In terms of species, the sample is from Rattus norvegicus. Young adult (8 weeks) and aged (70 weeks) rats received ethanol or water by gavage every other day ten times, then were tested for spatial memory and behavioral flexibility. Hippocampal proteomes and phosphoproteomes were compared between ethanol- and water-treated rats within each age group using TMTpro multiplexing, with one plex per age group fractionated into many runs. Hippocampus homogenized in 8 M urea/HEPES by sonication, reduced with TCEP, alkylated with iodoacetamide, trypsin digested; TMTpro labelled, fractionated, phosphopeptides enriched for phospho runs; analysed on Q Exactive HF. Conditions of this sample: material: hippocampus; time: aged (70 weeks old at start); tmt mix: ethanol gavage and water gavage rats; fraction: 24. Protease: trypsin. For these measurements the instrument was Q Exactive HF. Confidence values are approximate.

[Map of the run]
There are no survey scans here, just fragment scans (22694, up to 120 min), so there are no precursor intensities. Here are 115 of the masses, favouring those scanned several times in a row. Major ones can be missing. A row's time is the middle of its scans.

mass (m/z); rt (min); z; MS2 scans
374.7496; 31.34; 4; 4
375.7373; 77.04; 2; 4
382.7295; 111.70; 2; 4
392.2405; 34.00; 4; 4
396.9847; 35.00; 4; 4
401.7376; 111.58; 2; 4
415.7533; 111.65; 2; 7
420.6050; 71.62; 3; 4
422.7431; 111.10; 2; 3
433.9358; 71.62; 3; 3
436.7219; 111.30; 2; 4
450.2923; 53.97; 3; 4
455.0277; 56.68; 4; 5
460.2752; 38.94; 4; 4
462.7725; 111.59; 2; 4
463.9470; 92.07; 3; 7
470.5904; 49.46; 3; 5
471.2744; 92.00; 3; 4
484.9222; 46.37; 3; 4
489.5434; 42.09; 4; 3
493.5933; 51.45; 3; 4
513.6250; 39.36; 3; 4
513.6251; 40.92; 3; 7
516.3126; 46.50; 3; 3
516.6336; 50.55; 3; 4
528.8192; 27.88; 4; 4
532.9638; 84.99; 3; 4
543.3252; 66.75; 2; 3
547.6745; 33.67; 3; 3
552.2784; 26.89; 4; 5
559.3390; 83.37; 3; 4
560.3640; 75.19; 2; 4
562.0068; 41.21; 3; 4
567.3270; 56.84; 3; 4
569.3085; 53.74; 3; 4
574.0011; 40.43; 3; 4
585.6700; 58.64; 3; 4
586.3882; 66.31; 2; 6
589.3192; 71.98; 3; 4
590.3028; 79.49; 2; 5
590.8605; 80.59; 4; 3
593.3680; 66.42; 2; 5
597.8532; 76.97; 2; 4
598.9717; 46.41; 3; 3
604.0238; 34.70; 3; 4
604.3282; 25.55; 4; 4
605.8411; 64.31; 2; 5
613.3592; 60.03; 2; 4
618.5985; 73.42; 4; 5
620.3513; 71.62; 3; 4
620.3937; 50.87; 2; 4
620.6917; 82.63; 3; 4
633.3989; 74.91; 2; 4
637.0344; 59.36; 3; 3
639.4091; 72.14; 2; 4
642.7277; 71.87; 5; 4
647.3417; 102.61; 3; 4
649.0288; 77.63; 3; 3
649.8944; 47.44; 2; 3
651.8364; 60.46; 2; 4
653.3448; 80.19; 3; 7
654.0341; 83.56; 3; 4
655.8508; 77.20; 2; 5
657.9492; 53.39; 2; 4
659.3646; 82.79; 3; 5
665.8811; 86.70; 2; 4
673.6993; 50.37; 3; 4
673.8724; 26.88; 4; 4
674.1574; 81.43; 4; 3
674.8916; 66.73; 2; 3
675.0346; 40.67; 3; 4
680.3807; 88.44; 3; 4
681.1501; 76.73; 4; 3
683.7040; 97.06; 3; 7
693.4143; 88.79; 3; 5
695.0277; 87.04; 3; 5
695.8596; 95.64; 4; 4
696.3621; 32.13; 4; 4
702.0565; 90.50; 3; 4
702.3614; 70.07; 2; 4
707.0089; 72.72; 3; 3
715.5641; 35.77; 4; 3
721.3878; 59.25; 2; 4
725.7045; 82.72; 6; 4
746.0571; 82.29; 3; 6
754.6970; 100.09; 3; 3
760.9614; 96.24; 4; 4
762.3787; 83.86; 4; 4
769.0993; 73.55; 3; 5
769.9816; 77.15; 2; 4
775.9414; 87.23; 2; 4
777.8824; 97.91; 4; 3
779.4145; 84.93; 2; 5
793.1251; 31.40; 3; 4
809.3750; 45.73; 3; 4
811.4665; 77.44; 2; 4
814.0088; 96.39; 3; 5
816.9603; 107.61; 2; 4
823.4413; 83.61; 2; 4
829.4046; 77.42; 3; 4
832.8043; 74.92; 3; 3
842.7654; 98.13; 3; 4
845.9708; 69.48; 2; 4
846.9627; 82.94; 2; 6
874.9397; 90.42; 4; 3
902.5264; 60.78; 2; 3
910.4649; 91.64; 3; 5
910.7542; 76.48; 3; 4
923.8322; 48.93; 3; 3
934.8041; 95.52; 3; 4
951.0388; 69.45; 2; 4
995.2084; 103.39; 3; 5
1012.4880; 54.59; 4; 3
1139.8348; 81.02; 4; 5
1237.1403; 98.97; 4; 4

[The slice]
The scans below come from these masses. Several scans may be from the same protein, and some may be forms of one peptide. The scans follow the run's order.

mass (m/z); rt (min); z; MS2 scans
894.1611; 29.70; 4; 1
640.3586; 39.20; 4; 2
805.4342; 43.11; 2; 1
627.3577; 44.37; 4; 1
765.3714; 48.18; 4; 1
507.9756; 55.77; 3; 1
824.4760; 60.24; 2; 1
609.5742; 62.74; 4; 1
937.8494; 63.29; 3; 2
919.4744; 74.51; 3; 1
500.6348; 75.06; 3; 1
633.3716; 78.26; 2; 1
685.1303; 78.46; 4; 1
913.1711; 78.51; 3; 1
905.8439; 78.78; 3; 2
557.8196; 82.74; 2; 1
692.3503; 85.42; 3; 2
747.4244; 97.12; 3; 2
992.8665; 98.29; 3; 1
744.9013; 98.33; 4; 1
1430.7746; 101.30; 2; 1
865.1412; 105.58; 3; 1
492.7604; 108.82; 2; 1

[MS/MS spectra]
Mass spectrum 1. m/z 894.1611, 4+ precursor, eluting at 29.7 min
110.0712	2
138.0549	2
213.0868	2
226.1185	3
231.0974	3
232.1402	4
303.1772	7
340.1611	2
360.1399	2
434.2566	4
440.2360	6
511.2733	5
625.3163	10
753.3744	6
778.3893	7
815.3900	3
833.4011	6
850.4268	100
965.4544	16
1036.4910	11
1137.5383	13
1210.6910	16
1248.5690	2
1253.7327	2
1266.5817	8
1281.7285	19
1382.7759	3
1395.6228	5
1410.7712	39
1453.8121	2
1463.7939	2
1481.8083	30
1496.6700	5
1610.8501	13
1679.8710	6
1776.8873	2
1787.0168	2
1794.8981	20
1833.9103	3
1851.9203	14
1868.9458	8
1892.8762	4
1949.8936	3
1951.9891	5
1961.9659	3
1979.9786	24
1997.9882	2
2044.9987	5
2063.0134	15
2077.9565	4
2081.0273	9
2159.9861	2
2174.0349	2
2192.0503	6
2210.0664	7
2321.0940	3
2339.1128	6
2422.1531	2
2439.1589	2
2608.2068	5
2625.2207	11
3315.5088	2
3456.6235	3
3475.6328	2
Leading candidate: [TMTpro]-ETQDK[TMTpro]AEAES[Phospho]DGQTEETADPQNAHAGR
P(correct): 98%
Protein: Eukaryotic translation initiation factor 4 gamma, 3 (Eif4g3, A0A8I6A378)
Peak assignments: 110.0712 -> imm. H, 213.0868 -> int DP, 226.1185 -> int PQ, 231.0974 -> int TE, 232.1402 -> y(2), 303.1772 -> y(3), 340.1611 -> int PQN, 360.1399 -> int TEE, 434.2566 -> b(1), 440.2360 -> y(4), 511.2733 -> y(5), 625.3163 -> y(6), 753.3744 -> y(7), 778.3893 -> b(4), 833.4011 -> y(8)-NH3, 850.4268 -> y(8), 965.4544 -> y(9), 1036.4910 -> y(10), 1137.5383 -> y(11), 1210.6910 -> b(5), 1248.5690 -> y(12)-H2O, 1253.7327 -> a(6), 1266.5817 -> y(12), 1281.7285 -> b(6), 1382.7759 -> a(7), 1395.6228 -> y(13), 1410.7712 -> b(7), 1453.8121 -> a(8), 1463.7939 -> b(8)-H2O, 1481.8083 -> b(8), 1496.6700 -> y(14), 1610.8501 -> b(9), 1679.8710 -> b(10)-H3PO4, 1794.8981 -> b(11)-H3PO4, 1851.9203 -> b(12)-H3PO4, 1892.8762 -> b(11), 1949.8936 -> b(12), 1979.9786 -> b(13)-H3PO4, 2077.9565 -> b(13), 2081.0273 -> b(14)-H3PO4, 2210.0664 -> b(15)-H3PO4, 2339.1128 -> b(16)-H3PO4

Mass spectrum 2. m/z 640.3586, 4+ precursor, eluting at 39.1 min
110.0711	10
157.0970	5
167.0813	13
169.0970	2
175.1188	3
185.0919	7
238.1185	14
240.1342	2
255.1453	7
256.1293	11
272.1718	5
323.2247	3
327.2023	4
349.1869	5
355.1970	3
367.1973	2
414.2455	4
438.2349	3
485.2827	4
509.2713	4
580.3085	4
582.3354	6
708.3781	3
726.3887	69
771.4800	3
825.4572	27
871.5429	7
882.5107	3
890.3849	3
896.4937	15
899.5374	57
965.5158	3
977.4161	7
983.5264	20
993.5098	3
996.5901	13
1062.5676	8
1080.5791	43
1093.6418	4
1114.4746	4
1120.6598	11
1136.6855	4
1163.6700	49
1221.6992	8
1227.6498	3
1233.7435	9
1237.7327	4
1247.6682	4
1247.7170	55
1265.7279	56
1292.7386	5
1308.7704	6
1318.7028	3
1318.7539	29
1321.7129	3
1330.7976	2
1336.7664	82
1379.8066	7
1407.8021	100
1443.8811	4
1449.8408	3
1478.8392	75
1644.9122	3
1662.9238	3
Leading candidate: [TMTpro]-RAPAAQPPATAAAPSAVGSPAAAPR
P(correct): 99%
Protein: RCG21454 (Zbed5, A6J0P3)
Peak assignments: 157.0970 -> int VG, 167.0813 -> int PS-H2O, 169.0970 -> int AP, 175.1188 -> y(1), 185.0919 -> int PS, 238.1185 -> int APS-H2O, 240.1342 -> int APA, 255.1453 -> y(2)-NH3, 256.1293 -> int APS, 272.1718 -> y(2), 355.1970 -> int PSAV, 367.1973 -> int PPAT, 414.2455 -> y(4), 438.2349 -> int PPATA, 485.2827 -> y(5), 509.2713 -> int PPATAA, 582.3354 -> y(6), 708.3781 -> y(8)-H2O, 726.3887 -> y(8), 771.4800 -> b(5), 825.4572 -> y(9), 871.5429 -> a(6), 882.5107 -> b(6)-NH3, 896.4937 -> y(10), 899.5374 -> b(6), 965.5158 -> y(22)^2+, 983.5264 -> y(11), 996.5901 -> b(7), 1062.5676 -> y(12)-H2O, 1080.5791 -> y(12), 1093.6418 -> b(8), 1237.7327 -> a(10), 1247.7170 -> b(10)-H2O, 1265.7279 -> b(10), 1308.7704 -> a(11), 1318.7539 -> b(11)-H2O, 1336.7664 -> b(11), 1379.8066 -> a(12), 1407.8021 -> b(12), 1478.8392 -> b(13), 1644.9122 -> b(15)-H2O, 1662.9238 -> b(15)
Probable co-eluting peptide: [TMTpro]-K[TMTpro]PGGGDLPLHSASDDETPR (4+, m/z 640.09): 890.3849 -> y(8), 977.4161 -> y(9), 1114.4746 -> y(10), 1120.6598 -> b(6), 1233.7435 -> b(7), 1330.7976 -> b(8), 1443.8811 -> b(9)

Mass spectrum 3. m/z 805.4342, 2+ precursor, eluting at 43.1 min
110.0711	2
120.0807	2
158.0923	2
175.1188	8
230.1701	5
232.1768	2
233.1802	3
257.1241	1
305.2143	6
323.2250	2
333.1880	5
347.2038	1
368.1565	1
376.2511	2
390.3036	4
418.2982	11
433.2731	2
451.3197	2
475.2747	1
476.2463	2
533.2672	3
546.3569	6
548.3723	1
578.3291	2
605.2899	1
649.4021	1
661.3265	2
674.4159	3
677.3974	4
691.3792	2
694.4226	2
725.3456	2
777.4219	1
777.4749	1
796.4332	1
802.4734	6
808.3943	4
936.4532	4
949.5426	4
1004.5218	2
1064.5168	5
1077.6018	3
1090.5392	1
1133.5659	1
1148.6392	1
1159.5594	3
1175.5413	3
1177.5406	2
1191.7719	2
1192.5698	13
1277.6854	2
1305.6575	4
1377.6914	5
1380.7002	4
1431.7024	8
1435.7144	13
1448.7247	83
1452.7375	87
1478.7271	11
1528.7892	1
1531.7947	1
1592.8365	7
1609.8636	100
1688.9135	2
Leading candidate: [TMTpro]-LQQQFQAESAR
P(correct): 99%
Protein: RCG42525 (Mtus2, A6K190)
Peak assignments: 120.0807 -> imm. F, 158.0923 -> y(1)-NH3, 175.1188 -> y(1), 305.2143 -> cleaved tag, 333.1880 -> y(3), 390.3036 -> a(1), 418.2982 -> b(1), 533.2672 -> y(5), 546.3569 -> b(2), 661.3265 -> y(6), 674.4159 -> b(3), 796.4332 -> p-H2O^2+, 802.4734 -> b(4), 808.3943 -> y(7), 936.4532 -> y(8), 949.5426 -> b(5), 1064.5168 -> y(9), 1077.6018 -> b(6), 1148.6392 -> b(7), 1175.5413 -> y(10)-NH3, 1192.5698 -> y(10), 1277.6854 -> b(8), 1609.8636 -> p

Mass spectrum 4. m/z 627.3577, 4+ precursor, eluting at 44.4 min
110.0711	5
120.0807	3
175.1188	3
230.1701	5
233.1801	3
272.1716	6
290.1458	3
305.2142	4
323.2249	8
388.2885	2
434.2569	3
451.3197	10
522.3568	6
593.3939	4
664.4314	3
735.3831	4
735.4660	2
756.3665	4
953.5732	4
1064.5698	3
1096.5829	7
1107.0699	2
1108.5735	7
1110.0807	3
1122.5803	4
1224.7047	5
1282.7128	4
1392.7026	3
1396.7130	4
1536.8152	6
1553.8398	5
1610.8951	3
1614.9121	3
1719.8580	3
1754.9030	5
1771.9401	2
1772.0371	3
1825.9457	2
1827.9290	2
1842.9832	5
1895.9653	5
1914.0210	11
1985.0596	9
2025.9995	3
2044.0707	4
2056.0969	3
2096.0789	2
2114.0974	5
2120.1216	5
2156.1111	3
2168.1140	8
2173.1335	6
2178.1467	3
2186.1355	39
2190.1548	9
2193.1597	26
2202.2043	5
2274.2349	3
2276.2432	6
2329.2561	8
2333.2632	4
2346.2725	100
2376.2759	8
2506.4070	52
Leading candidate: [TMTpro]-EVSDK[TMTpro]DRDFAAAAAK[TMTpro]
P(correct): 99%
Protein: Type II brain 4.1 minor isoform (Q9JMB2)
Peak assignments: 120.0807 -> imm. F, 305.2142 -> cleaved tag, 434.2569 -> b(1), 451.3197 -> y(1), 522.3568 -> y(2), 593.3939 -> y(3), 664.4314 -> y(4), 735.3831 -> b(4), 735.4660 -> y(5), 953.5732 -> y(7), 1224.7047 -> y(9), 1282.7128 -> b(6), 1536.8152 -> b(8)-NH3, 1553.8398 -> b(8), 1771.9401 -> b(10), 1772.0371 -> y(11), 1825.9457 -> b(11)-NH3, 1842.9832 -> b(11), 1914.0210 -> b(12), 1985.0596 -> b(13), 2056.0969 -> b(14), 2506.4070 -> p

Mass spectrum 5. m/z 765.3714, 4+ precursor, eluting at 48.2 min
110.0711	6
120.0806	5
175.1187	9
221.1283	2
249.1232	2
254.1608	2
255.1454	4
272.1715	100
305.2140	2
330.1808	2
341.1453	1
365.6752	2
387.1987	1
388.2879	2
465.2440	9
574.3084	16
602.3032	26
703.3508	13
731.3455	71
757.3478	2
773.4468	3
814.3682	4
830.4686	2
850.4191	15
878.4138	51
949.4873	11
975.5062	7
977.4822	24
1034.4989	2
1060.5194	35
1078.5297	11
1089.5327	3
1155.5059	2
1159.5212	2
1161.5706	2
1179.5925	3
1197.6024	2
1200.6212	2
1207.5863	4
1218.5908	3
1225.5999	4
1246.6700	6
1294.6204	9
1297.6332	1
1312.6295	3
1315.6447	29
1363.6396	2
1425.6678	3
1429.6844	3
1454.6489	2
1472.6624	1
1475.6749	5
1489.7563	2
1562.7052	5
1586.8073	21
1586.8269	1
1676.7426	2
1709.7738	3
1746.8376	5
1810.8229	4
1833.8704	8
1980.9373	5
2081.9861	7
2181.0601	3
Leading candidate: [TMTpro]-C[Carbamidomethyl]HEFVTFSC[Carbamidomethyl]PGADK[TMTpro]GPASDDPR
P(correct): 99%
Protein: Protein kinase C beta type (Prkcb, P68403)
Peak assignments: 110.0711 -> imm. H, 120.0806 -> imm. F, 175.1187 -> y(1), 221.1283 -> int TF-CO, 249.1232 -> int TF, 254.1608 -> y(2)-H2O, 255.1454 -> y(2)-NH3, 272.1715 -> y(2), 305.2140 -> cleaved tag, 341.1453 -> int PGAD, 387.1987 -> y(3), 465.2440 -> b(1), 574.3084 -> a(2), 602.3032 -> b(2), 703.3508 -> a(3), 731.3455 -> b(3), 757.3478 -> y(7), 773.4468 -> int PGADK[TMTpro], 814.3682 -> y(8), 830.4686 -> int PGADK[TMTpro]G, 850.4191 -> a(4), 878.4138 -> b(4), 949.4873 -> a(5), 977.4822 -> b(5), 1060.5194 -> b(6)-H2O, 1078.5297 -> b(6), 1197.6024 -> a(7), 1207.5863 -> b(7)-H2O, 1225.5999 -> b(7), 1246.6700 -> y(9), 1294.6204 -> b(8)-H2O, 1312.6295 -> b(8), 1454.6489 -> b(9)-H2O, 1472.6624 -> b(9), 1489.7563 -> y(12), 1586.8073 -> y(13), 1746.8376 -> y(14), 1833.8704 -> y(15), 1980.9373 -> y(16), 2081.9861 -> y(17), 2181.0601 -> y(18)

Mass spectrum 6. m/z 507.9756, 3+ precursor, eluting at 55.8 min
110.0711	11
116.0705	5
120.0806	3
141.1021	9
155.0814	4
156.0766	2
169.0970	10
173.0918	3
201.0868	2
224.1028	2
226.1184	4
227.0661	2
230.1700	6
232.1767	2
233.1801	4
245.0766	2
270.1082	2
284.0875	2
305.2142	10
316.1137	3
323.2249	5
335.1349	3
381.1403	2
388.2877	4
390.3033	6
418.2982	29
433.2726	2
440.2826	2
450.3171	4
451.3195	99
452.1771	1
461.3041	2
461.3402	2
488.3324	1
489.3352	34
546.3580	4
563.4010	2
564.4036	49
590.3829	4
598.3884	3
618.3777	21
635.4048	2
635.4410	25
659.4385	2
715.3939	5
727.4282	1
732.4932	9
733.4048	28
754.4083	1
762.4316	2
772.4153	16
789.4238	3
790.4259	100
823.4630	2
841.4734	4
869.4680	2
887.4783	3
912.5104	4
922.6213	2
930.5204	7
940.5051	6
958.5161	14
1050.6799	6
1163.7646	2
Leading candidate: [TMTpro]-LAEDGPAIK[TMTpro]
P(correct): 99%
Protein: Membrane-associated guanylate kinase, WW and PDZ domain-containing protein 3 (Magi3, Q9JK71)
Peak assignments: 141.1021 -> int PA-CO, 155.0814 -> int GP, 169.0970 -> int PA, 173.0918 -> int AE-CO, 201.0868 -> int AE, 226.1184 -> int GPA, 227.0661 -> int ED-H2O, 245.0766 -> int ED, 270.1082 -> int DGP, 305.2142 -> cleaved tag, 316.1137 -> int AED, 390.3033 -> a(1), 418.2982 -> b(1), 451.3195 -> y(1), 461.3402 -> a(2), 489.3352 -> b(2), 564.4036 -> y(2), 590.3829 -> a(3), 618.3777 -> b(3), 635.4410 -> y(3), 715.3939 -> b(4)-H2O, 732.4932 -> y(4), 733.4048 -> b(4), 762.4316 -> a(5), 772.4153 -> b(5)-H2O, 790.4259 -> b(5), 869.4680 -> b(6)-H2O, 887.4783 -> b(6), 930.5204 -> a(7), 940.5051 -> b(7)-H2O, 958.5161 -> b(7)

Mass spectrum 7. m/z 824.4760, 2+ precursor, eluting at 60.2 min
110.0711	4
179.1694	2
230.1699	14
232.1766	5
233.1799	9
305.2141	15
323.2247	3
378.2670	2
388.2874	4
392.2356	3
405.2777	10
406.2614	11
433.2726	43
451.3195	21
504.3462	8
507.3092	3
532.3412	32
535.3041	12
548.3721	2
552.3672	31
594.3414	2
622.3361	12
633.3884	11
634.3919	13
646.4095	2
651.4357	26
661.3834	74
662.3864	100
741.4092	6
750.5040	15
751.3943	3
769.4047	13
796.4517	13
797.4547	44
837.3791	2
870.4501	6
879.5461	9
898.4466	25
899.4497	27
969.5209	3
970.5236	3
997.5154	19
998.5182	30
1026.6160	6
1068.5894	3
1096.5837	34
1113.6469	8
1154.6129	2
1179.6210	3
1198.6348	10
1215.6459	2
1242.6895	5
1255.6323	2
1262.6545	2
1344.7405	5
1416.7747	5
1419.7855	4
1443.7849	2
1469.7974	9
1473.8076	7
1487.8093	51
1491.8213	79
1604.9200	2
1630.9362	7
Leading candidate: [TMTpro]-TESFEVVTK[TMTpro]
P(correct): 99%
Protein: Claudin domain containing 1 (Cldnd1, G3V674)
Peak assignments: 305.2141 -> cleaved tag, 378.2670 -> a(1), 406.2614 -> b(1), 451.3195 -> y(1), 507.3092 -> a(2), 535.3041 -> b(2), 552.3672 -> y(2), 594.3414 -> a(3), 622.3361 -> b(3), 651.4357 -> y(3), 741.4092 -> a(4), 750.5040 -> y(4), 751.3943 -> b(4)-H2O, 769.4047 -> b(4), 870.4501 -> a(5), 879.5461 -> y(5), 898.4466 -> b(5), 899.4497 -> b(5) 13C, 969.5209 -> a(6), 997.5154 -> b(6), 1026.6160 -> y(6), 1068.5894 -> a(7), 1096.5837 -> b(7), 1113.6469 -> y(7), 1179.6210 -> b(8)-H2O, 1242.6895 -> y(8)

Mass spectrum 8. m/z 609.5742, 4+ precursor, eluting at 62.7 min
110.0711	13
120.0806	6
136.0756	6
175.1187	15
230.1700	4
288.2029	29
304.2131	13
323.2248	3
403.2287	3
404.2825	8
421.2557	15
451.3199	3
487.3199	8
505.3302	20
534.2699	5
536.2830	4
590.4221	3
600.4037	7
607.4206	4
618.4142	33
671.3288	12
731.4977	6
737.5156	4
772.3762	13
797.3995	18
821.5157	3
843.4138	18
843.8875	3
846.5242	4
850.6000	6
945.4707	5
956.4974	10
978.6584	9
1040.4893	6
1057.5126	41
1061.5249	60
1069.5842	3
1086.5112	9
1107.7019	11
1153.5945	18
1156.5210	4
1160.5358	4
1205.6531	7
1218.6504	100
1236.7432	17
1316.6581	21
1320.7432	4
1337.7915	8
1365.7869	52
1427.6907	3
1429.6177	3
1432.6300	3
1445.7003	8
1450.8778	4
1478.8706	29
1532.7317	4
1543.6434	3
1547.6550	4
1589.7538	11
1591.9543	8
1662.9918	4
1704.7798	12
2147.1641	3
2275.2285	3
Leading candidate: [TMTpro]-VTLLDGSEYGC[Carbamidomethyl]DVDK[TMTpro]R
P(correct): 99%
Protein: Type II brain 4.1 minor isoform (Q9JMB2)
Peak assignments: 136.0756 -> imm. Y, 175.1187 -> y(1), 304.2131 -> y(2)^2+, 404.2825 -> b(1), 487.3199 -> b(2)-H2O, 505.3302 -> b(2), 590.4221 -> a(3), 600.4037 -> b(3)-H2O, 607.4206 -> y(2), 618.4142 -> b(3), 731.4977 -> b(4), 821.5157 -> y(4), 843.8875 -> y(12)-H2O^2+, 846.5242 -> b(5), 1153.5945 -> y(7), 1316.6581 -> y(8), 1427.6907 -> y(9)-H2O, 1445.7003 -> y(9), 1532.7317 -> y(10), 1589.7538 -> y(11), 1704.7798 -> y(12)

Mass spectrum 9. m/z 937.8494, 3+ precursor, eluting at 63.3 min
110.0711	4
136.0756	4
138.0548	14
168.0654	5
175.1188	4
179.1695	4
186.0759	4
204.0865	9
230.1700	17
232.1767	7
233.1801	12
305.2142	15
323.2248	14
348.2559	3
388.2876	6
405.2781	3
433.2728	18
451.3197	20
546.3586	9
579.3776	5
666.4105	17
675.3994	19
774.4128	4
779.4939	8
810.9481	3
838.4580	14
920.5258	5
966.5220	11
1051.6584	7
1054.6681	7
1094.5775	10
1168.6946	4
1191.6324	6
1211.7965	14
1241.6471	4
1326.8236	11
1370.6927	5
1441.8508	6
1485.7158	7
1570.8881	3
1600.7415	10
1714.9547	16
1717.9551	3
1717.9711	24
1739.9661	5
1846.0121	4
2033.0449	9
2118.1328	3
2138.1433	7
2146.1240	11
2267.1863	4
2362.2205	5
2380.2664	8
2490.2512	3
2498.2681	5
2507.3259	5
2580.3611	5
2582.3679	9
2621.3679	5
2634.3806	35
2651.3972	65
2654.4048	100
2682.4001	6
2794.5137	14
Leading candidate: [TMTpro]-QLEYQQFEDDK[TMTpro]LSQK[TMTpro]
P(correct): 99%
Protein: Type II brain 4.1 minor isoform (Q9JMB2)
Peak assignments: 136.0756 -> imm. Y, 305.2142 -> cleaved tag, 405.2781 -> a(1), 433.2728 -> b(1), 451.3197 -> y(1), 546.3586 -> b(2), 579.3776 -> y(2), 666.4105 -> y(3), 675.3994 -> b(3), 779.4939 -> y(4), 838.4580 -> b(4), 966.5220 -> b(5), 1094.5775 -> b(6), 1211.7965 -> y(5), 1241.6471 -> b(7), 1326.8236 -> y(6), 1370.6927 -> b(8), 1441.8508 -> y(7), 1485.7158 -> b(9), 1570.8881 -> y(8), 1600.7415 -> b(10), 1717.9551 -> y(9), 1846.0121 -> y(10), 2033.0449 -> b(11), 2118.1328 -> a(12), 2146.1240 -> b(12), 2362.2205 -> y(14)-NH3

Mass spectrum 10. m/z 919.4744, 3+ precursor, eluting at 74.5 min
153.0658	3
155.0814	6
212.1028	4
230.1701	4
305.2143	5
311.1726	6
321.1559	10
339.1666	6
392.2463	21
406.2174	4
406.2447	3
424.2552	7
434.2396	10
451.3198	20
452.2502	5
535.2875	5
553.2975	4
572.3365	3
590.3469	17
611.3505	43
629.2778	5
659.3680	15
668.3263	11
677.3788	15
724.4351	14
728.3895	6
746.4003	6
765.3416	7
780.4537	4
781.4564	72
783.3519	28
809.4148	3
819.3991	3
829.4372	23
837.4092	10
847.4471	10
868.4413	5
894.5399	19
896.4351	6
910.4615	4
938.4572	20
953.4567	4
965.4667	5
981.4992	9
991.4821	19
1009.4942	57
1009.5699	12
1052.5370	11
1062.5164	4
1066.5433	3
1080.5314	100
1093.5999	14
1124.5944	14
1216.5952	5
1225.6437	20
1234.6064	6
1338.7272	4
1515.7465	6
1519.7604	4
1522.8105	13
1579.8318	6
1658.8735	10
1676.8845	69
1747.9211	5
Leading candidate: [TMTpro]-SPTSC[Carbamidomethyl]TAAPGPSLTDDIGLC[Carbamidomethyl]K[TMTpro]
P(correct): 99%
Protein: Eukaryotic translation initiation factor 4 gamma, 3 (Eif4g3, A0A8I6A378)
Peak assignments: 155.0814 -> int PG, 305.2143 -> cleaved tag, 339.1666 -> int PGPS, 392.2463 -> b(1), 451.3198 -> y(1), 452.2502 -> int PGPSL, 553.2975 -> int PGPSLT, 572.3365 -> b(3)-H2O, 590.3469 -> b(3), 611.3505 -> y(2), 629.2778 -> int PSLTDD, 659.3680 -> b(4)-H2O, 677.3788 -> b(4), 724.4351 -> y(3), 781.4564 -> y(4), 809.4148 -> a(5), 819.3991 -> b(5)-H2O, 837.4092 -> b(5), 894.5399 -> y(5), 910.4615 -> a(6), 938.4572 -> b(6), 981.4992 -> a(7), 991.4821 -> b(7)-H2O, 1009.4942 -> b(7), 1009.5699 -> y(6), 1052.5370 -> a(8), 1062.5164 -> b(8)-H2O, 1080.5314 -> b(8), 1124.5944 -> y(7), 1216.5952 -> b(10)-H2O, 1225.6437 -> y(8), 1234.6064 -> b(10), 1338.7272 -> y(9), 1522.8105 -> y(11), 1579.8318 -> y(12), 1658.8735 -> y(13)-H2O, 1676.8845 -> y(13), 1747.9211 -> y(14)

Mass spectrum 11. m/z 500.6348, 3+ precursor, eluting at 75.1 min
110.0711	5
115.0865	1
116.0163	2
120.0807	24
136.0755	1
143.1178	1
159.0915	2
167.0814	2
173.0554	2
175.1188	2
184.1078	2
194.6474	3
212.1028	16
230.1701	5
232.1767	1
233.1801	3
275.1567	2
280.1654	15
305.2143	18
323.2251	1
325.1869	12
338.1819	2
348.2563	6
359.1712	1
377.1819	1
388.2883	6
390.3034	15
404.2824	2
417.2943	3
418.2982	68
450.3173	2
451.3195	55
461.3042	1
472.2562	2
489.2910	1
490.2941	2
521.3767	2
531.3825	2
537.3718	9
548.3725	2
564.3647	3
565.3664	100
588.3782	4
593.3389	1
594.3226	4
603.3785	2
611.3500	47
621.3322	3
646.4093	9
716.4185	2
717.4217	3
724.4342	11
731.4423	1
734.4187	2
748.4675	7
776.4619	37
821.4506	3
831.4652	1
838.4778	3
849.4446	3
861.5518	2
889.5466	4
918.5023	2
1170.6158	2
Leading candidate: [TMTpro]-IFPNLC[Carbamidomethyl]K[TMTpro]
P(correct): 99%
Protein: Ral GTPase-activating protein subunit alpha-1 (Ralgapa1, O55007)
Peak assignments: 120.0807 -> imm. F, 184.1078 -> int PN-CO, 212.1028 -> int PN, 280.1654 -> y(4)^3+, 305.2143 -> cleaved tag, 325.1869 -> int PNL, 359.1712 -> int FPN, 390.3034 -> a(1), 418.2982 -> b(1), 451.3195 -> y(1), 472.2562 -> int FPNL, 537.3718 -> a(2), 565.3664 -> b(2), 593.3389 -> y(2)-H2O, 594.3226 -> y(2)-NH3, 611.3500 -> y(2), 724.4342 -> y(3), 748.4675 -> a(4), 776.4619 -> b(4), 821.4506 -> y(4)-NH3, 838.4778 -> y(4), 861.5518 -> a(5), 889.5466 -> b(5), 918.5023 -> y(5)-NH3

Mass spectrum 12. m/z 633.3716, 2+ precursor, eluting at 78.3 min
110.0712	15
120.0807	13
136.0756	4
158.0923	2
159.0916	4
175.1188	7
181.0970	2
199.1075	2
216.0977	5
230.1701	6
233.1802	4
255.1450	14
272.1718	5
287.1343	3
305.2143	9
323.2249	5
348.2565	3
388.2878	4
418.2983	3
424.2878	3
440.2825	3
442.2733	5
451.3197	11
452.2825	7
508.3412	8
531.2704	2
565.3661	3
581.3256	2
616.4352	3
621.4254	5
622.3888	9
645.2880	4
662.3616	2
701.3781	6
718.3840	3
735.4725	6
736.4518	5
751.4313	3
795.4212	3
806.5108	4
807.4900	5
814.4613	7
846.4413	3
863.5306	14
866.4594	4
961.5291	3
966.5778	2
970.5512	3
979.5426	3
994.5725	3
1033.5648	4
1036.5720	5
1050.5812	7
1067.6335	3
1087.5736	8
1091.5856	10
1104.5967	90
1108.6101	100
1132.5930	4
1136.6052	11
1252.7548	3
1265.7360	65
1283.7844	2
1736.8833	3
Leading candidate: [TMTpro]-FLGLAGMPR
P(correct): 99%
Protein: Cytochrome c oxidase subunit 1 (Mt-co1, P05503)
Peak assignments: 120.0807 -> imm. F, 158.0923 -> y(1)-NH3, 175.1188 -> y(1), 255.1450 -> y(2)-NH3, 272.1718 -> y(2), 305.2143 -> cleaved tag, 424.2878 -> a(1), 452.2825 -> b(1), 531.2704 -> y(5), 565.3661 -> b(2), 622.3888 -> b(3), 701.3781 -> y(7), 735.4725 -> b(4), 806.5108 -> b(5), 814.4613 -> y(8), 863.5306 -> b(6), 966.5778 -> a(7), 994.5725 -> b(7), 1265.7360 -> p

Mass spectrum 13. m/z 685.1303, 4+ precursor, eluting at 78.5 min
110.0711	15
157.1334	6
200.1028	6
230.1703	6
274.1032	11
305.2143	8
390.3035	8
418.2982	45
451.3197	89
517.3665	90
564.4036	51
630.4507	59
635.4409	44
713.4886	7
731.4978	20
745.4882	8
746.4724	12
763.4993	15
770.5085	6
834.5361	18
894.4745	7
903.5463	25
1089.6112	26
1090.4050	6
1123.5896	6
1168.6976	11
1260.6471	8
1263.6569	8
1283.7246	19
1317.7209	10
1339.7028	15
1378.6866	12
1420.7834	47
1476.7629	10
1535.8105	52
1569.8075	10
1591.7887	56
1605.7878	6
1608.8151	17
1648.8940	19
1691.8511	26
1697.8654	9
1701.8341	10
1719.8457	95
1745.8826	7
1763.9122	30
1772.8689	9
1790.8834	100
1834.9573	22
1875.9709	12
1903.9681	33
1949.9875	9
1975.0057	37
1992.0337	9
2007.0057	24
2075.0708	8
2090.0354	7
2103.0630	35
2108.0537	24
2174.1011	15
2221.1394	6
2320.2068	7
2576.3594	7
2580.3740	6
Leading candidate: [TMTpro]-IVITGDADIDHDQALAQAIK[TMTpro] and a sodium ion in place of a proton (+21.982 Da), position not fixed by the fragments
P(correct): 90%
Protein: Type II brain 4.1 minor isoform (Q9JMB2)
Peak assignments: 110.0711 -> imm. H, 200.1028 -> int QA, 274.1032 -> int TGD, 305.2143 -> cleaved tag, 390.3035 -> a(1), 418.2982 -> b(1), 451.3197 -> y(1), 517.3665 -> b(2), 564.4036 -> y(2), 630.4507 -> b(3), 635.4409 -> y(3), 713.4886 -> b(4)-H2O, 731.4978 -> b(4), 745.4882 -> y(4)-H2O, 746.4724 -> y(4)-NH3, 763.4993 -> y(4), 770.5085 -> b(5)-H2O, 834.5361 -> y(5), 903.5463 -> b(6), 1089.6112 -> b(8), 1283.7246 -> y(9), 1317.7209 -> b(10), 1420.7834 -> y(10), 1535.8105 -> y(11), 1591.7887 -> b(12), 1648.8940 -> y(12), 1691.8511 -> a(13), 1701.8341 -> b(13)-H2O, 1719.8457 -> b(13), 1763.9122 -> y(13), 1772.8689 -> b(14)-H2O, 1790.8834 -> b(14), 1834.9573 -> y(14), 1875.9709 -> a(15), 1903.9681 -> b(15), 1949.9875 -> y(15), 1975.0057 -> b(16), 2007.0057 -> y(16), 2075.0708 -> a(17), 2090.0354 -> y(17)-H2O, 2103.0630 -> b(17), 2108.0537 -> y(17), 2174.1011 -> b(18), 2221.1394 -> y(18), 2320.2068 -> y(19)

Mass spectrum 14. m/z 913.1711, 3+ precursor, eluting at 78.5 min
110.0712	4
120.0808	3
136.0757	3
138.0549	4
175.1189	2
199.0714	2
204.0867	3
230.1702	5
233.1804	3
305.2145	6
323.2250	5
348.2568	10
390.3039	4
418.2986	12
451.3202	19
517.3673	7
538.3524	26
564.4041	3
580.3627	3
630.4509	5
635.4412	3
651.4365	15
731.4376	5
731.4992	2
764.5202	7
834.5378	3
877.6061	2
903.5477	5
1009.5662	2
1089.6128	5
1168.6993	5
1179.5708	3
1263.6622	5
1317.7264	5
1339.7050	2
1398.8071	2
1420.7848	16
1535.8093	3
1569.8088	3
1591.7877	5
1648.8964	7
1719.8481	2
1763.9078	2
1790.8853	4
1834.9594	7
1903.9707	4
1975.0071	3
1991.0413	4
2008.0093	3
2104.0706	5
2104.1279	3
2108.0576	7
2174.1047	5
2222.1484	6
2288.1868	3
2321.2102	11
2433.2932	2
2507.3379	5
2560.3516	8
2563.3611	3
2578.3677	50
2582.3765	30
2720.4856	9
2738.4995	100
The same neutral mass as scan 13, in a different charge state and at about the same time. Recurring here: that scan's y(3), y(5), y(10), y(11), y(12), y(13), y(14) and y(17).
Leading candidate: [TMTpro]-IVITGDADIDHDQALAQAIK[TMTpro], carrying a sodium ion in place of a proton (+21.982 Da) at an undetermined site
P(correct): 90%
Protein: Type II brain 4.1 minor isoform (Q9JMB2)
Peak assignments: 110.0712 -> imm. H, 305.2145 -> cleaved tag, 390.3039 -> a(1), 418.2986 -> b(1), 451.3202 -> y(1), 517.3673 -> b(2), 564.4041 -> y(2), 630.4509 -> b(3), 635.4412 -> y(3), 731.4992 -> b(4), 834.5378 -> y(5), 903.5477 -> b(6), 1089.6128 -> b(8), 1317.7264 -> b(10), 1420.7848 -> y(10), 1535.8093 -> y(11), 1591.7877 -> b(12), 1648.8964 -> y(12), 1719.8481 -> b(13), 1763.9078 -> y(13), 1790.8853 -> b(14), 1834.9594 -> y(14), 1903.9707 -> b(15), 1975.0071 -> b(16), 2108.0576 -> y(17), 2174.1047 -> b(18)

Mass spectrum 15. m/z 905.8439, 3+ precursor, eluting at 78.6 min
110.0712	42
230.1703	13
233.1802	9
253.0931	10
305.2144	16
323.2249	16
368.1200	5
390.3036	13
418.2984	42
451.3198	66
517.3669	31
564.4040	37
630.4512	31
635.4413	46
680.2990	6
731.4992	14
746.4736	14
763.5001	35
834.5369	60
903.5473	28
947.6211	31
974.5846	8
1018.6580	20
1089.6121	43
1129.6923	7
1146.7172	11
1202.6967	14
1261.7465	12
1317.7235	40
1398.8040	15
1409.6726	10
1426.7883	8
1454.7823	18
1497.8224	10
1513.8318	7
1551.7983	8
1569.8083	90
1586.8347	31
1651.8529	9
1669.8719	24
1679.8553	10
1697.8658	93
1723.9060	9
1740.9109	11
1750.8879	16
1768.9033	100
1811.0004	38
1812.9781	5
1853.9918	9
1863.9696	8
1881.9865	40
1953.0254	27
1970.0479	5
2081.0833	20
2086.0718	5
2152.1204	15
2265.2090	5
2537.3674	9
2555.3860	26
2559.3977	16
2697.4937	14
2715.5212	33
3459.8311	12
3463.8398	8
Against scan 14, this peptide measures about 21.98 Da lighter. Recurring here: that scan's b(4), b(6), b(8), b(10), y(1), y(2), y(3) and y(5). Moved by the same mass: that scan's b(12) to 1569.8083, b(13) to 1697.8658, b(14) to 1768.9033, b(15) to 1881.9865, b(16) to 1953.0254.
Leading candidate: [TMTpro]-IVITGDADIDHDQALAQAIK[TMTpro]
P(correct): 99%
Protein: Type II brain 4.1 minor isoform (Q9JMB2)
Peak assignments: 110.0712 -> imm. H, 253.0931 -> int DH, 305.2144 -> cleaved tag, 368.1200 -> int DHD, 390.3036 -> a(1), 418.2984 -> b(1), 451.3198 -> y(1), 517.3669 -> b(2), 564.4040 -> y(2), 630.4512 -> b(3), 635.4413 -> y(3), 731.4992 -> b(4), 746.4736 -> y(4)-NH3, 763.5001 -> y(4), 834.5369 -> y(5), 903.5473 -> b(6), 947.6211 -> y(6), 974.5846 -> b(7), 1018.6580 -> y(7), 1089.6121 -> b(8), 1129.6923 -> y(8)-NH3, 1146.7172 -> y(8), 1202.6967 -> b(9), 1261.7465 -> y(9), 1317.7235 -> b(10), 1398.8040 -> y(10), 1426.7883 -> a(11), 1454.7823 -> b(11), 1513.8318 -> y(11), 1551.7983 -> b(12)-H2O, 1569.8083 -> b(12), 1669.8719 -> a(13), 1679.8553 -> b(13)-H2O, 1697.8658 -> b(13), 1740.9109 -> a(14), 1750.8879 -> b(14)-H2O, 1768.9033 -> b(14), 1812.9781 -> y(14), 1853.9918 -> a(15), 1863.9696 -> b(15)-H2O, 1881.9865 -> b(15), 1953.0254 -> b(16), 2081.0833 -> b(17), 2086.0718 -> y(17), 2152.1204 -> b(18), 2265.2090 -> b(19), 2715.5212 -> p

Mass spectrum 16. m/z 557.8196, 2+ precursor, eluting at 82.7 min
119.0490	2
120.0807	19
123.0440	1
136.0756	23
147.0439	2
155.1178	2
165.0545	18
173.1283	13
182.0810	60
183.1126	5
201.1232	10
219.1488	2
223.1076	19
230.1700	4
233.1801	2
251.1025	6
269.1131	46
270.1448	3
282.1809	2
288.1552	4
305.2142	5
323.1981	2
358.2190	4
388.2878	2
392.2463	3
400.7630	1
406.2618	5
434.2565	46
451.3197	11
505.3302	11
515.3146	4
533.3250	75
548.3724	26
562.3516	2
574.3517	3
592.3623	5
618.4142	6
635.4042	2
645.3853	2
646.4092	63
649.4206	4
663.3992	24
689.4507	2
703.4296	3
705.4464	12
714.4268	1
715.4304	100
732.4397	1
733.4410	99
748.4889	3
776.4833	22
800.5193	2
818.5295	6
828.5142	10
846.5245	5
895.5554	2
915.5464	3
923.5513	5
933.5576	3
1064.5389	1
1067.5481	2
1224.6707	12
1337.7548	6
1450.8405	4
Leading candidate: [TMTpro]-EVLSISY
P(correct): 99%
Protein: Cytochrome c oxidase subunit 1 (Mt-co1, P05503)
Peak assignments: 136.0756 -> imm. Y, 173.1283 -> int LS-CO, 182.0810 -> y(1), 183.1126 -> int LS-H2O, 201.1232 -> int LS, 251.1025 -> y(2)-H2O, 269.1131 -> y(2), 270.1448 -> int SIS-H2O, 288.1552 -> int SIS, 305.2142 -> cleaved tag, 406.2618 -> a(1), 434.2565 -> b(1), 505.3302 -> a(2), 515.3146 -> b(2)-H2O, 533.3250 -> b(2), 618.4142 -> a(3), 646.4092 -> b(3), 705.4464 -> a(4), 715.4304 -> b(4)-H2O, 733.4410 -> b(4), 818.5295 -> a(5), 828.5142 -> b(5)-H2O, 846.5245 -> b(5), 915.5464 -> b(6)-H2O, 933.5576 -> b(6)

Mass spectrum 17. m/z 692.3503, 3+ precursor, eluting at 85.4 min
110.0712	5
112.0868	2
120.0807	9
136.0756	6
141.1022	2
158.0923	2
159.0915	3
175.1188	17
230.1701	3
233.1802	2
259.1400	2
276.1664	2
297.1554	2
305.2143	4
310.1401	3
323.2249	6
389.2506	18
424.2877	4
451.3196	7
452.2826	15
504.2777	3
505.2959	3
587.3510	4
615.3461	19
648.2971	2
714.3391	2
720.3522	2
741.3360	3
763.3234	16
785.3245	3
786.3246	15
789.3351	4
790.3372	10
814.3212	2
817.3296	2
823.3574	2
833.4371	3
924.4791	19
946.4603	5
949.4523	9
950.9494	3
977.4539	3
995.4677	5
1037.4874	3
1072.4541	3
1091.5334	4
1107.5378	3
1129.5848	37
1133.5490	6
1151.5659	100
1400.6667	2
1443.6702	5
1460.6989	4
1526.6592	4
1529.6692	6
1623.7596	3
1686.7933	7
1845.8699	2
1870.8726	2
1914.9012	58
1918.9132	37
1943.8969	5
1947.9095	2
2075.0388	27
Leading candidate: [TMTpro]-FYPPDPAQLSEDITR, carrying a sodium ion in place of a proton (+21.982 Da) at an undetermined site
P(correct): 90%
Protein: Type II brain 4.1 minor isoform (Q9JMB2)
Peak assignments: 112.0868 -> imm. R-NH3, 120.0807 -> imm. F, 136.0756 -> imm. Y, 158.0923 -> y(1)-NH3, 175.1188 -> y(1), 259.1400 -> y(2)-NH3, 276.1664 -> y(2), 297.1554 -> int PAQ, 305.2143 -> cleaved tag, 389.2506 -> y(3), 424.2877 -> a(1), 452.2826 -> b(1), 504.2777 -> y(4), 587.3510 -> a(2), 615.3461 -> b(2), 720.3522 -> y(6), 833.4371 -> y(7), 946.4603 -> b(5), 1129.5848 -> y(10), 1443.6702 -> y(13)-NH3, 1460.6989 -> y(13), 1623.7596 -> y(14), 1686.7933 -> b(12), 2075.0388 -> p

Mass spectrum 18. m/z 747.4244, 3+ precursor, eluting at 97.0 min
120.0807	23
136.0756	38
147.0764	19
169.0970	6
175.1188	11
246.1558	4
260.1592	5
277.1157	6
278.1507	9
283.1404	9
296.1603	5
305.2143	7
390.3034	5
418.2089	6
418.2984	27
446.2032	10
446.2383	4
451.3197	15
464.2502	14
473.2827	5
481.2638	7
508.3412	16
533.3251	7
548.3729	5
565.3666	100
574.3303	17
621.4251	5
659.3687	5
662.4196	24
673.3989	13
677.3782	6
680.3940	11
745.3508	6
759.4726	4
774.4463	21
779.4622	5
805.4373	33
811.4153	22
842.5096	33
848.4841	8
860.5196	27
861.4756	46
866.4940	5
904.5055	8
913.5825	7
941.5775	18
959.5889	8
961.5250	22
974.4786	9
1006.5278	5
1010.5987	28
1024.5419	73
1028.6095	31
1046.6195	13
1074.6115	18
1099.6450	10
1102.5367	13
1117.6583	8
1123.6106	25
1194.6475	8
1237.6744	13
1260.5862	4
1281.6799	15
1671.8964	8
Leading candidate: [TMTpro]-IFPPTVSAVYSTVTQVAR
P(correct): 99%
Protein: Eukaryotic translation initiation factor 4 gamma, 3 (Eif4g3, A0A8I6A378)
Peak assignments: 120.0807 -> imm. F, 136.0756 -> imm. Y, 175.1188 -> y(1), 246.1558 -> y(2), 278.1507 -> int PPT-H2O, 296.1603 -> int PPT, 305.2143 -> cleaved tag, 390.3034 -> a(1), 418.2984 -> b(1), 473.2827 -> y(4), 565.3666 -> b(2), 574.3303 -> y(5), 662.4196 -> b(3), 673.3989 -> y(6), 759.4726 -> b(4), 774.4463 -> y(7), 842.5096 -> b(5)-H2O, 860.5196 -> b(5), 861.4756 -> y(8), 941.5775 -> b(6)-H2O, 959.5889 -> b(6), 1006.5278 -> y(9)-H2O, 1024.5419 -> y(9), 1028.6095 -> b(7)-H2O, 1046.6195 -> b(7), 1099.6450 -> b(8)-H2O, 1117.6583 -> b(8), 1123.6106 -> y(10), 1194.6475 -> y(11), 1281.6799 -> y(12)

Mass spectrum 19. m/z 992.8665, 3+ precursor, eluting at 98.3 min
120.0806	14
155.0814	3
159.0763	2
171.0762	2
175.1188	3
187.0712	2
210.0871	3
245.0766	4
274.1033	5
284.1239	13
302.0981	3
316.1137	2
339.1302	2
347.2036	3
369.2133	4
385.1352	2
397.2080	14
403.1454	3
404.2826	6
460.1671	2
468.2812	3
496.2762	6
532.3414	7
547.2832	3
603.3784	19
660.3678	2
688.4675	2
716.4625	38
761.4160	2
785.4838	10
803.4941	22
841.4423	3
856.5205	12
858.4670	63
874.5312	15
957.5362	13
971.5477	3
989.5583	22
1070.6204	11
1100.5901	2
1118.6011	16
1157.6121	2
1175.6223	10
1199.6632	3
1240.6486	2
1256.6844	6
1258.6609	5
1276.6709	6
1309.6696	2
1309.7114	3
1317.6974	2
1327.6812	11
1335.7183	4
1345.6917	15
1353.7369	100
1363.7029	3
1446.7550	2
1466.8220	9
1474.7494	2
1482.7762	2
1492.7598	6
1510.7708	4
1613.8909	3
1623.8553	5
Leading candidate: [TMTpro]-VQALSADEGTSFLPGELVPTLAETAR
P(correct): 99%
Protein: exo-alpha-sialidase (Neu4, A0ABK0LTJ9)
Peak assignments: 120.0806 -> imm. F, 155.0814 -> int PG, 159.0763 -> int SA, 175.1188 -> y(1), 187.0712 -> int AD, 245.0766 -> int DE, 274.1033 -> int SAD, 284.1239 -> int PGE, 302.0981 -> int DEG, 316.1137 -> int ADE, 347.2036 -> y(3), 397.2080 -> int LPGE, 403.1454 -> int SADE, 404.2826 -> b(1), 496.2762 -> int PGELV, 532.3414 -> b(2), 547.2832 -> y(5), 603.3784 -> b(3), 660.3678 -> y(6), 688.4675 -> a(4), 716.4625 -> b(4), 761.4160 -> y(7), 785.4838 -> b(5)-H2O, 803.4941 -> b(5), 841.4423 -> y(8)-NH3, 856.5205 -> b(6)-H2O, 858.4670 -> y(8), 874.5312 -> b(6), 957.5362 -> y(9), 971.5477 -> b(7)-H2O, 989.5583 -> b(7), 1070.6204 -> y(10), 1100.5901 -> b(8)-H2O, 1118.6011 -> b(8), 1157.6121 -> b(9)-H2O, 1175.6223 -> b(9), 1199.6632 -> y(11), 1256.6844 -> y(12), 1258.6609 -> b(10)-H2O, 1276.6709 -> b(10), 1335.7183 -> y(13)-H2O, 1345.6917 -> b(11)-H2O, 1353.7369 -> y(13), 1363.7029 -> b(11), 1466.8220 -> y(14), 1482.7762 -> a(12), 1492.7598 -> b(12)-H2O, 1510.7708 -> b(12), 1613.8909 -> y(15), 1623.8553 -> b(13)

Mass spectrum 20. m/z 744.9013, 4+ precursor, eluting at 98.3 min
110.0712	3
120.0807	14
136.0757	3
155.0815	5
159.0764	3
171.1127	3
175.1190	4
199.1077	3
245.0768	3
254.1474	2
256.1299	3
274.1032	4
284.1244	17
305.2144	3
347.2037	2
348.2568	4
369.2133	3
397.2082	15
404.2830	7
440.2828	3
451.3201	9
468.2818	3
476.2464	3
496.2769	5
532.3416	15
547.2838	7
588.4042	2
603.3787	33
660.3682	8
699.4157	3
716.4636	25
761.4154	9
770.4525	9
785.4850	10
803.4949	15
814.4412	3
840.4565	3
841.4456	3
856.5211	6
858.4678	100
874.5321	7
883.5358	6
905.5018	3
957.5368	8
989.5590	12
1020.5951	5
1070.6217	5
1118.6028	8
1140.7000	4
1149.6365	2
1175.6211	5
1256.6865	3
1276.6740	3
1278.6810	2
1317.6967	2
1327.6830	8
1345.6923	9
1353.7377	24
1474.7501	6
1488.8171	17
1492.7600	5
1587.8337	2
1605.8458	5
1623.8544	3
The same neutral mass as scan 19, at another charge and at about the same time. Shared peaks include scan 19's y(5), y(6), y(7), y(8), y(9), y(10), y(12) and y(13).
Leading candidate: [TMTpro]-VQALSADEGTSFLPGELVPTLAETAR
P(correct): 99%
Protein: exo-alpha-sialidase (Neu4, A0ABK0LTJ9)
Peak assignments: 120.0807 -> imm. F, 155.0815 -> int PG, 159.0764 -> int SA, 171.1127 -> int PT-CO, 175.1190 -> y(1), 199.1077 -> int PT, 245.0768 -> int DE, 274.1032 -> int SAD, 284.1244 -> int PGE, 305.2144 -> cleaved tag, 347.2037 -> y(3), 397.2082 -> int LPGE, 404.2830 -> b(1), 476.2464 -> y(4), 496.2769 -> int PGELV, 532.3416 -> b(2), 547.2838 -> y(5), 603.3787 -> b(3), 660.3682 -> y(6), 716.4636 -> b(4), 761.4154 -> y(7), 785.4850 -> b(5)-H2O, 803.4949 -> b(5), 840.4565 -> y(8)-H2O, 841.4456 -> y(8)-NH3, 856.5211 -> b(6)-H2O, 858.4678 -> y(8), 874.5321 -> b(6), 957.5368 -> y(9), 989.5590 -> b(7), 1070.6217 -> y(10), 1118.6028 -> b(8), 1175.6211 -> b(9), 1256.6865 -> y(12), 1276.6740 -> b(10), 1345.6923 -> b(11)-H2O, 1353.7377 -> y(13), 1492.7600 -> b(12)-H2O, 1605.8458 -> b(13)-H2O, 1623.8544 -> b(13)

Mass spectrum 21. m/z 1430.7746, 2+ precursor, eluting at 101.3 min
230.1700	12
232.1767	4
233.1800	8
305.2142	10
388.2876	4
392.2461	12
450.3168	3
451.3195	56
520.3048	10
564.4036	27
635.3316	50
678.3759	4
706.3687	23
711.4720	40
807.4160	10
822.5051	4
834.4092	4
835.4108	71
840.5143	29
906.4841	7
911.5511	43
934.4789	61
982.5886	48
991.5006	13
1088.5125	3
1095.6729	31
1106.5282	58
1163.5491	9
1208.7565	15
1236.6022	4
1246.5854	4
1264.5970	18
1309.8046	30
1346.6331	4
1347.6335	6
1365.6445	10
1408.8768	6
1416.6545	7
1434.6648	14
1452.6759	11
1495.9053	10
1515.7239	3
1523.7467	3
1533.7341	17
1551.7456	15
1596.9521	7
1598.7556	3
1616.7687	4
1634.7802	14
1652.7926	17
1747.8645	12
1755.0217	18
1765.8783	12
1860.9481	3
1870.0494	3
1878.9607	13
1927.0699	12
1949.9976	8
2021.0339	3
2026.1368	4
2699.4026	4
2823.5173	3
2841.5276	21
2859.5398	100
Leading candidate: [TMTpro]-SQDAEVGDGTTSVTLLAAEFLK[TMTpro]
P(correct): 99%
Protein: T-complex protein 1 subunit eta (Cct7, A0A8I6AR12)
Peak assignments: 305.2142 -> cleaved tag, 392.2461 -> b(1), 451.3195 -> y(1), 520.3048 -> b(2), 564.4036 -> y(2), 635.3316 -> b(3), 678.3759 -> a(4), 706.3687 -> b(4), 711.4720 -> y(3), 807.4160 -> a(5), 822.5051 -> y(4)-H2O, 835.4108 -> b(5), 840.5143 -> y(4), 906.4841 -> a(6), 911.5511 -> y(5), 934.4789 -> b(6), 982.5886 -> y(6), 991.5006 -> b(7), 1088.5125 -> b(8)-H2O, 1095.6729 -> y(7), 1106.5282 -> b(8), 1163.5491 -> b(9), 1208.7565 -> y(8), 1236.6022 -> a(10), 1246.5854 -> b(10)-H2O, 1264.5970 -> b(10), 1309.8046 -> y(9), 1347.6335 -> b(11)-H2O, 1365.6445 -> b(11), 1408.8768 -> y(10), 1434.6648 -> b(12)-H2O, 1452.6759 -> b(12), 1495.9053 -> y(11), 1523.7467 -> a(13), 1533.7341 -> b(13)-H2O, 1551.7456 -> b(13), 1596.9521 -> y(12), 1634.7802 -> b(14)-H2O, 1652.7926 -> b(14), 1747.8645 -> b(15)-H2O, 1755.0217 -> y(14), 1765.8783 -> b(15), 1860.9481 -> b(16)-H2O, 1870.0494 -> y(15), 1878.9607 -> b(16), 1927.0699 -> y(16), 1949.9976 -> b(17), 2021.0339 -> b(18), 2026.1368 -> y(17)

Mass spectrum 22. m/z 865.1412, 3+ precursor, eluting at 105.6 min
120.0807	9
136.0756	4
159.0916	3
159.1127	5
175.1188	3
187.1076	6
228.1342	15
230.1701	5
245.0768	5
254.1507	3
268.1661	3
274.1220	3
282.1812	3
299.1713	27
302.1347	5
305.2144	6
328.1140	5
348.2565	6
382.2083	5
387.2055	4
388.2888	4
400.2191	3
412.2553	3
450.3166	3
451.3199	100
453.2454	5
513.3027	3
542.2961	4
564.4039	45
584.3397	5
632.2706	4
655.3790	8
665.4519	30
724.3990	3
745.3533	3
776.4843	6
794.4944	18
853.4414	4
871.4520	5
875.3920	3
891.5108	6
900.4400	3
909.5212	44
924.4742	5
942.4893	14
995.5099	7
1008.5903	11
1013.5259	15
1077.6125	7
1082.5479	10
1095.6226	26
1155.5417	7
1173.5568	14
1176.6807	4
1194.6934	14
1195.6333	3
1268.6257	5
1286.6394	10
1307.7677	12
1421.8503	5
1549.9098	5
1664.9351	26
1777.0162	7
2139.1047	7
Leading candidate: INALTAASEAAC[Carbamidomethyl]LIVSVDETIK[TMTpro]
P(correct): 99%
Protein: T-complex protein 1 subunit eta (Cct7, A0A8I6AR12)
Peak assignments: 159.1127 -> int VS-CO, 187.1076 -> int VS, 228.1342 -> b(2), 245.0768 -> int DE, 274.1220 -> int C[Carbamidomethyl]L, 299.1713 -> b(3), 302.1347 -> int SVD, 305.2144 -> cleaved tag, 387.2055 -> int C[Carbamidomethyl]LI, 400.2191 -> int NALT, 412.2553 -> b(4), 451.3199 -> y(1), 513.3027 -> b(5), 564.4039 -> y(2), 584.3397 -> b(6), 655.3790 -> b(7), 665.4519 -> y(3), 724.3990 -> b(8)-H2O, 776.4843 -> y(4)-H2O, 794.4944 -> y(4), 853.4414 -> b(9)-H2O, 871.4520 -> b(9), 891.5108 -> y(5)-H2O, 909.5212 -> y(5), 924.4742 -> b(10)-H2O, 942.4893 -> b(10), 995.5099 -> b(11)-H2O, 1008.5903 -> y(6), 1013.5259 -> b(11), 1077.6125 -> y(7)-H2O, 1095.6226 -> y(7), 1155.5417 -> b(12)-H2O, 1173.5568 -> b(12), 1176.6807 -> y(8)-H2O, 1194.6934 -> y(8), 1268.6257 -> b(13)-H2O, 1286.6394 -> b(13), 1307.7677 -> y(9)

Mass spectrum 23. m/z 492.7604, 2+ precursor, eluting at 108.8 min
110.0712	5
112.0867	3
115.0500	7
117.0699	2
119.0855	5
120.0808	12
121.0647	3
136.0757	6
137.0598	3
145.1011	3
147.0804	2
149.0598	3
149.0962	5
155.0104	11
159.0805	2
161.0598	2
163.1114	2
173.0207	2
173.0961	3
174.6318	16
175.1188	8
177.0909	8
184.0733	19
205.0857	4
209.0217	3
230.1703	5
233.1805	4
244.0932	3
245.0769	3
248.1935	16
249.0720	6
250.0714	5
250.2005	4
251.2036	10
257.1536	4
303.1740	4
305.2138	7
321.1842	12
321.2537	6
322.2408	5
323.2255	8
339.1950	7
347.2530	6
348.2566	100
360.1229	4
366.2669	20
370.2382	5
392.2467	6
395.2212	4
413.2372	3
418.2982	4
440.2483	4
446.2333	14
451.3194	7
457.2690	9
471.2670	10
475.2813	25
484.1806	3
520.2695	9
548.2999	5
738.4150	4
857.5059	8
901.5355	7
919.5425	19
Leading candidate: none found

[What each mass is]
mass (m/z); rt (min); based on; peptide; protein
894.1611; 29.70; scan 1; [TMTpro]-ETQDK[TMTpro]AEAES[Phospho]DGQTEETADPQNAHAGR; Eif4g3
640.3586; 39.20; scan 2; [TMTpro]-RAPAAQPPATAAAPSAVGSPAAAPR; Zbed5
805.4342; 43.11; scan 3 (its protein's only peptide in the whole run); [TMTpro]-LQQQFQAESAR; Mtus2 (rests on one peptide)
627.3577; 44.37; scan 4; [TMTpro]-EVSDK[TMTpro]DRDFAAAAAK[TMTpro]; Type II brain 4.1 minor isoform (Q9JMB2)
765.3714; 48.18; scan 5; [TMTpro]-C[Carbamidomethyl]HEFVTFSC[Carbamidomethyl]PGADK[TMTpro]GPASDDPR; Prkcb
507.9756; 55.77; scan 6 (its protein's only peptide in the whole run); [TMTpro]-LAEDGPAIK[TMTpro]; Magi3 (rests on one peptide)
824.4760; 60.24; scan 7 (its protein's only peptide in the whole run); [TMTpro]-TESFEVVTK[TMTpro]; Cldnd1 (rests on one peptide)
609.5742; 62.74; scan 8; [TMTpro]-VTLLDGSEYGC[Carbamidomethyl]DVDK[TMTpro]R; Type II brain 4.1 minor isoform (Q9JMB2)
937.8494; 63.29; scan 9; [TMTpro]-QLEYQQFEDDK[TMTpro]LSQK[TMTpro]; Type II brain 4.1 minor isoform (Q9JMB2)
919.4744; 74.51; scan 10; [TMTpro]-SPTSC[Carbamidomethyl]TAAPGPSLTDDIGLC[Carbamidomethyl]K[TMTpro]; Eif4g3
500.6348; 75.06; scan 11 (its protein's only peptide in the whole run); [TMTpro]-IFPNLC[Carbamidomethyl]K[TMTpro]; Ralgapa1 (rests on one peptide)
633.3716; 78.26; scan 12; [TMTpro]-FLGLAGMPR; Mt-co1
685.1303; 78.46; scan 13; [TMTpro]-IVITGDADIDHDQALAQAIK[TMTpro] + a sodium ion in place of a proton (+21.982 Da) (site open); Type II brain 4.1 minor isoform (Q9JMB2)
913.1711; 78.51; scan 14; [TMTpro]-IVITGDADIDHDQALAQAIK[TMTpro] with a sodium ion in place of a proton (+21.982 Da) (unlocalised); Type II brain 4.1 minor isoform (Q9JMB2)
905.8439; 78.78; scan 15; [TMTpro]-IVITGDADIDHDQALAQAIK[TMTpro]; Type II brain 4.1 minor isoform (Q9JMB2)
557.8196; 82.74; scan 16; [TMTpro]-EVLSISY; Mt-co1
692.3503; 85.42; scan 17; [TMTpro]-FYPPDPAQLSEDITR with a sodium ion in place of a proton (+21.982 Da) (unlocalised); Type II brain 4.1 minor isoform (Q9JMB2)
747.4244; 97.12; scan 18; [TMTpro]-IFPPTVSAVYSTVTQVAR; Eif4g3
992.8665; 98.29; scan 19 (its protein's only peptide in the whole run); [TMTpro]-VQALSADEGTSFLPGELVPTLAETAR; Neu4 (rests on one peptide)
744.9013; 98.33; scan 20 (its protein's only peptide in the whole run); [TMTpro]-VQALSADEGTSFLPGELVPTLAETAR; Neu4 (rests on one peptide)
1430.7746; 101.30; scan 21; [TMTpro]-SQDAEVGDGTTSVTLLAAEFLK[TMTpro]; Cct7
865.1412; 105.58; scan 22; INALTAASEAAC[Carbamidomethyl]LIVSVDETIK[TMTpro]; Cct7
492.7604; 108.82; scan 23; unlabelled; -

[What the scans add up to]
- Scans 1, 10 and 18: 3 peptides of Eukaryotic translation initiation factor 4 gamma, 3 (Eif4g3, A0A8I6A378). These scans cover residues 115-132, 504-524 and 653-679 of its 1769 residues.
- Scans 4, 8, 9, 13, 14, 15 and 17: 5 peptides of Type II brain 4.1 minor isoform (Q9JMB2). These scans cover residues 64-93, 117-132, 191-205 and 915-934 of its 963 residues.
- Scans 12 and 16: 2 peptides of Cytochrome c oxidase subunit 1 (Mt-co1, P05503). These scans cover residues 430-438 and 481-487 of its 514 residues.
- Scans 21 and 22: 2 peptides of T-complex protein 1 subunit eta (Cct7, A0A8I6AR12). These scans cover residues 85-106 and 500-521 of its 544 residues.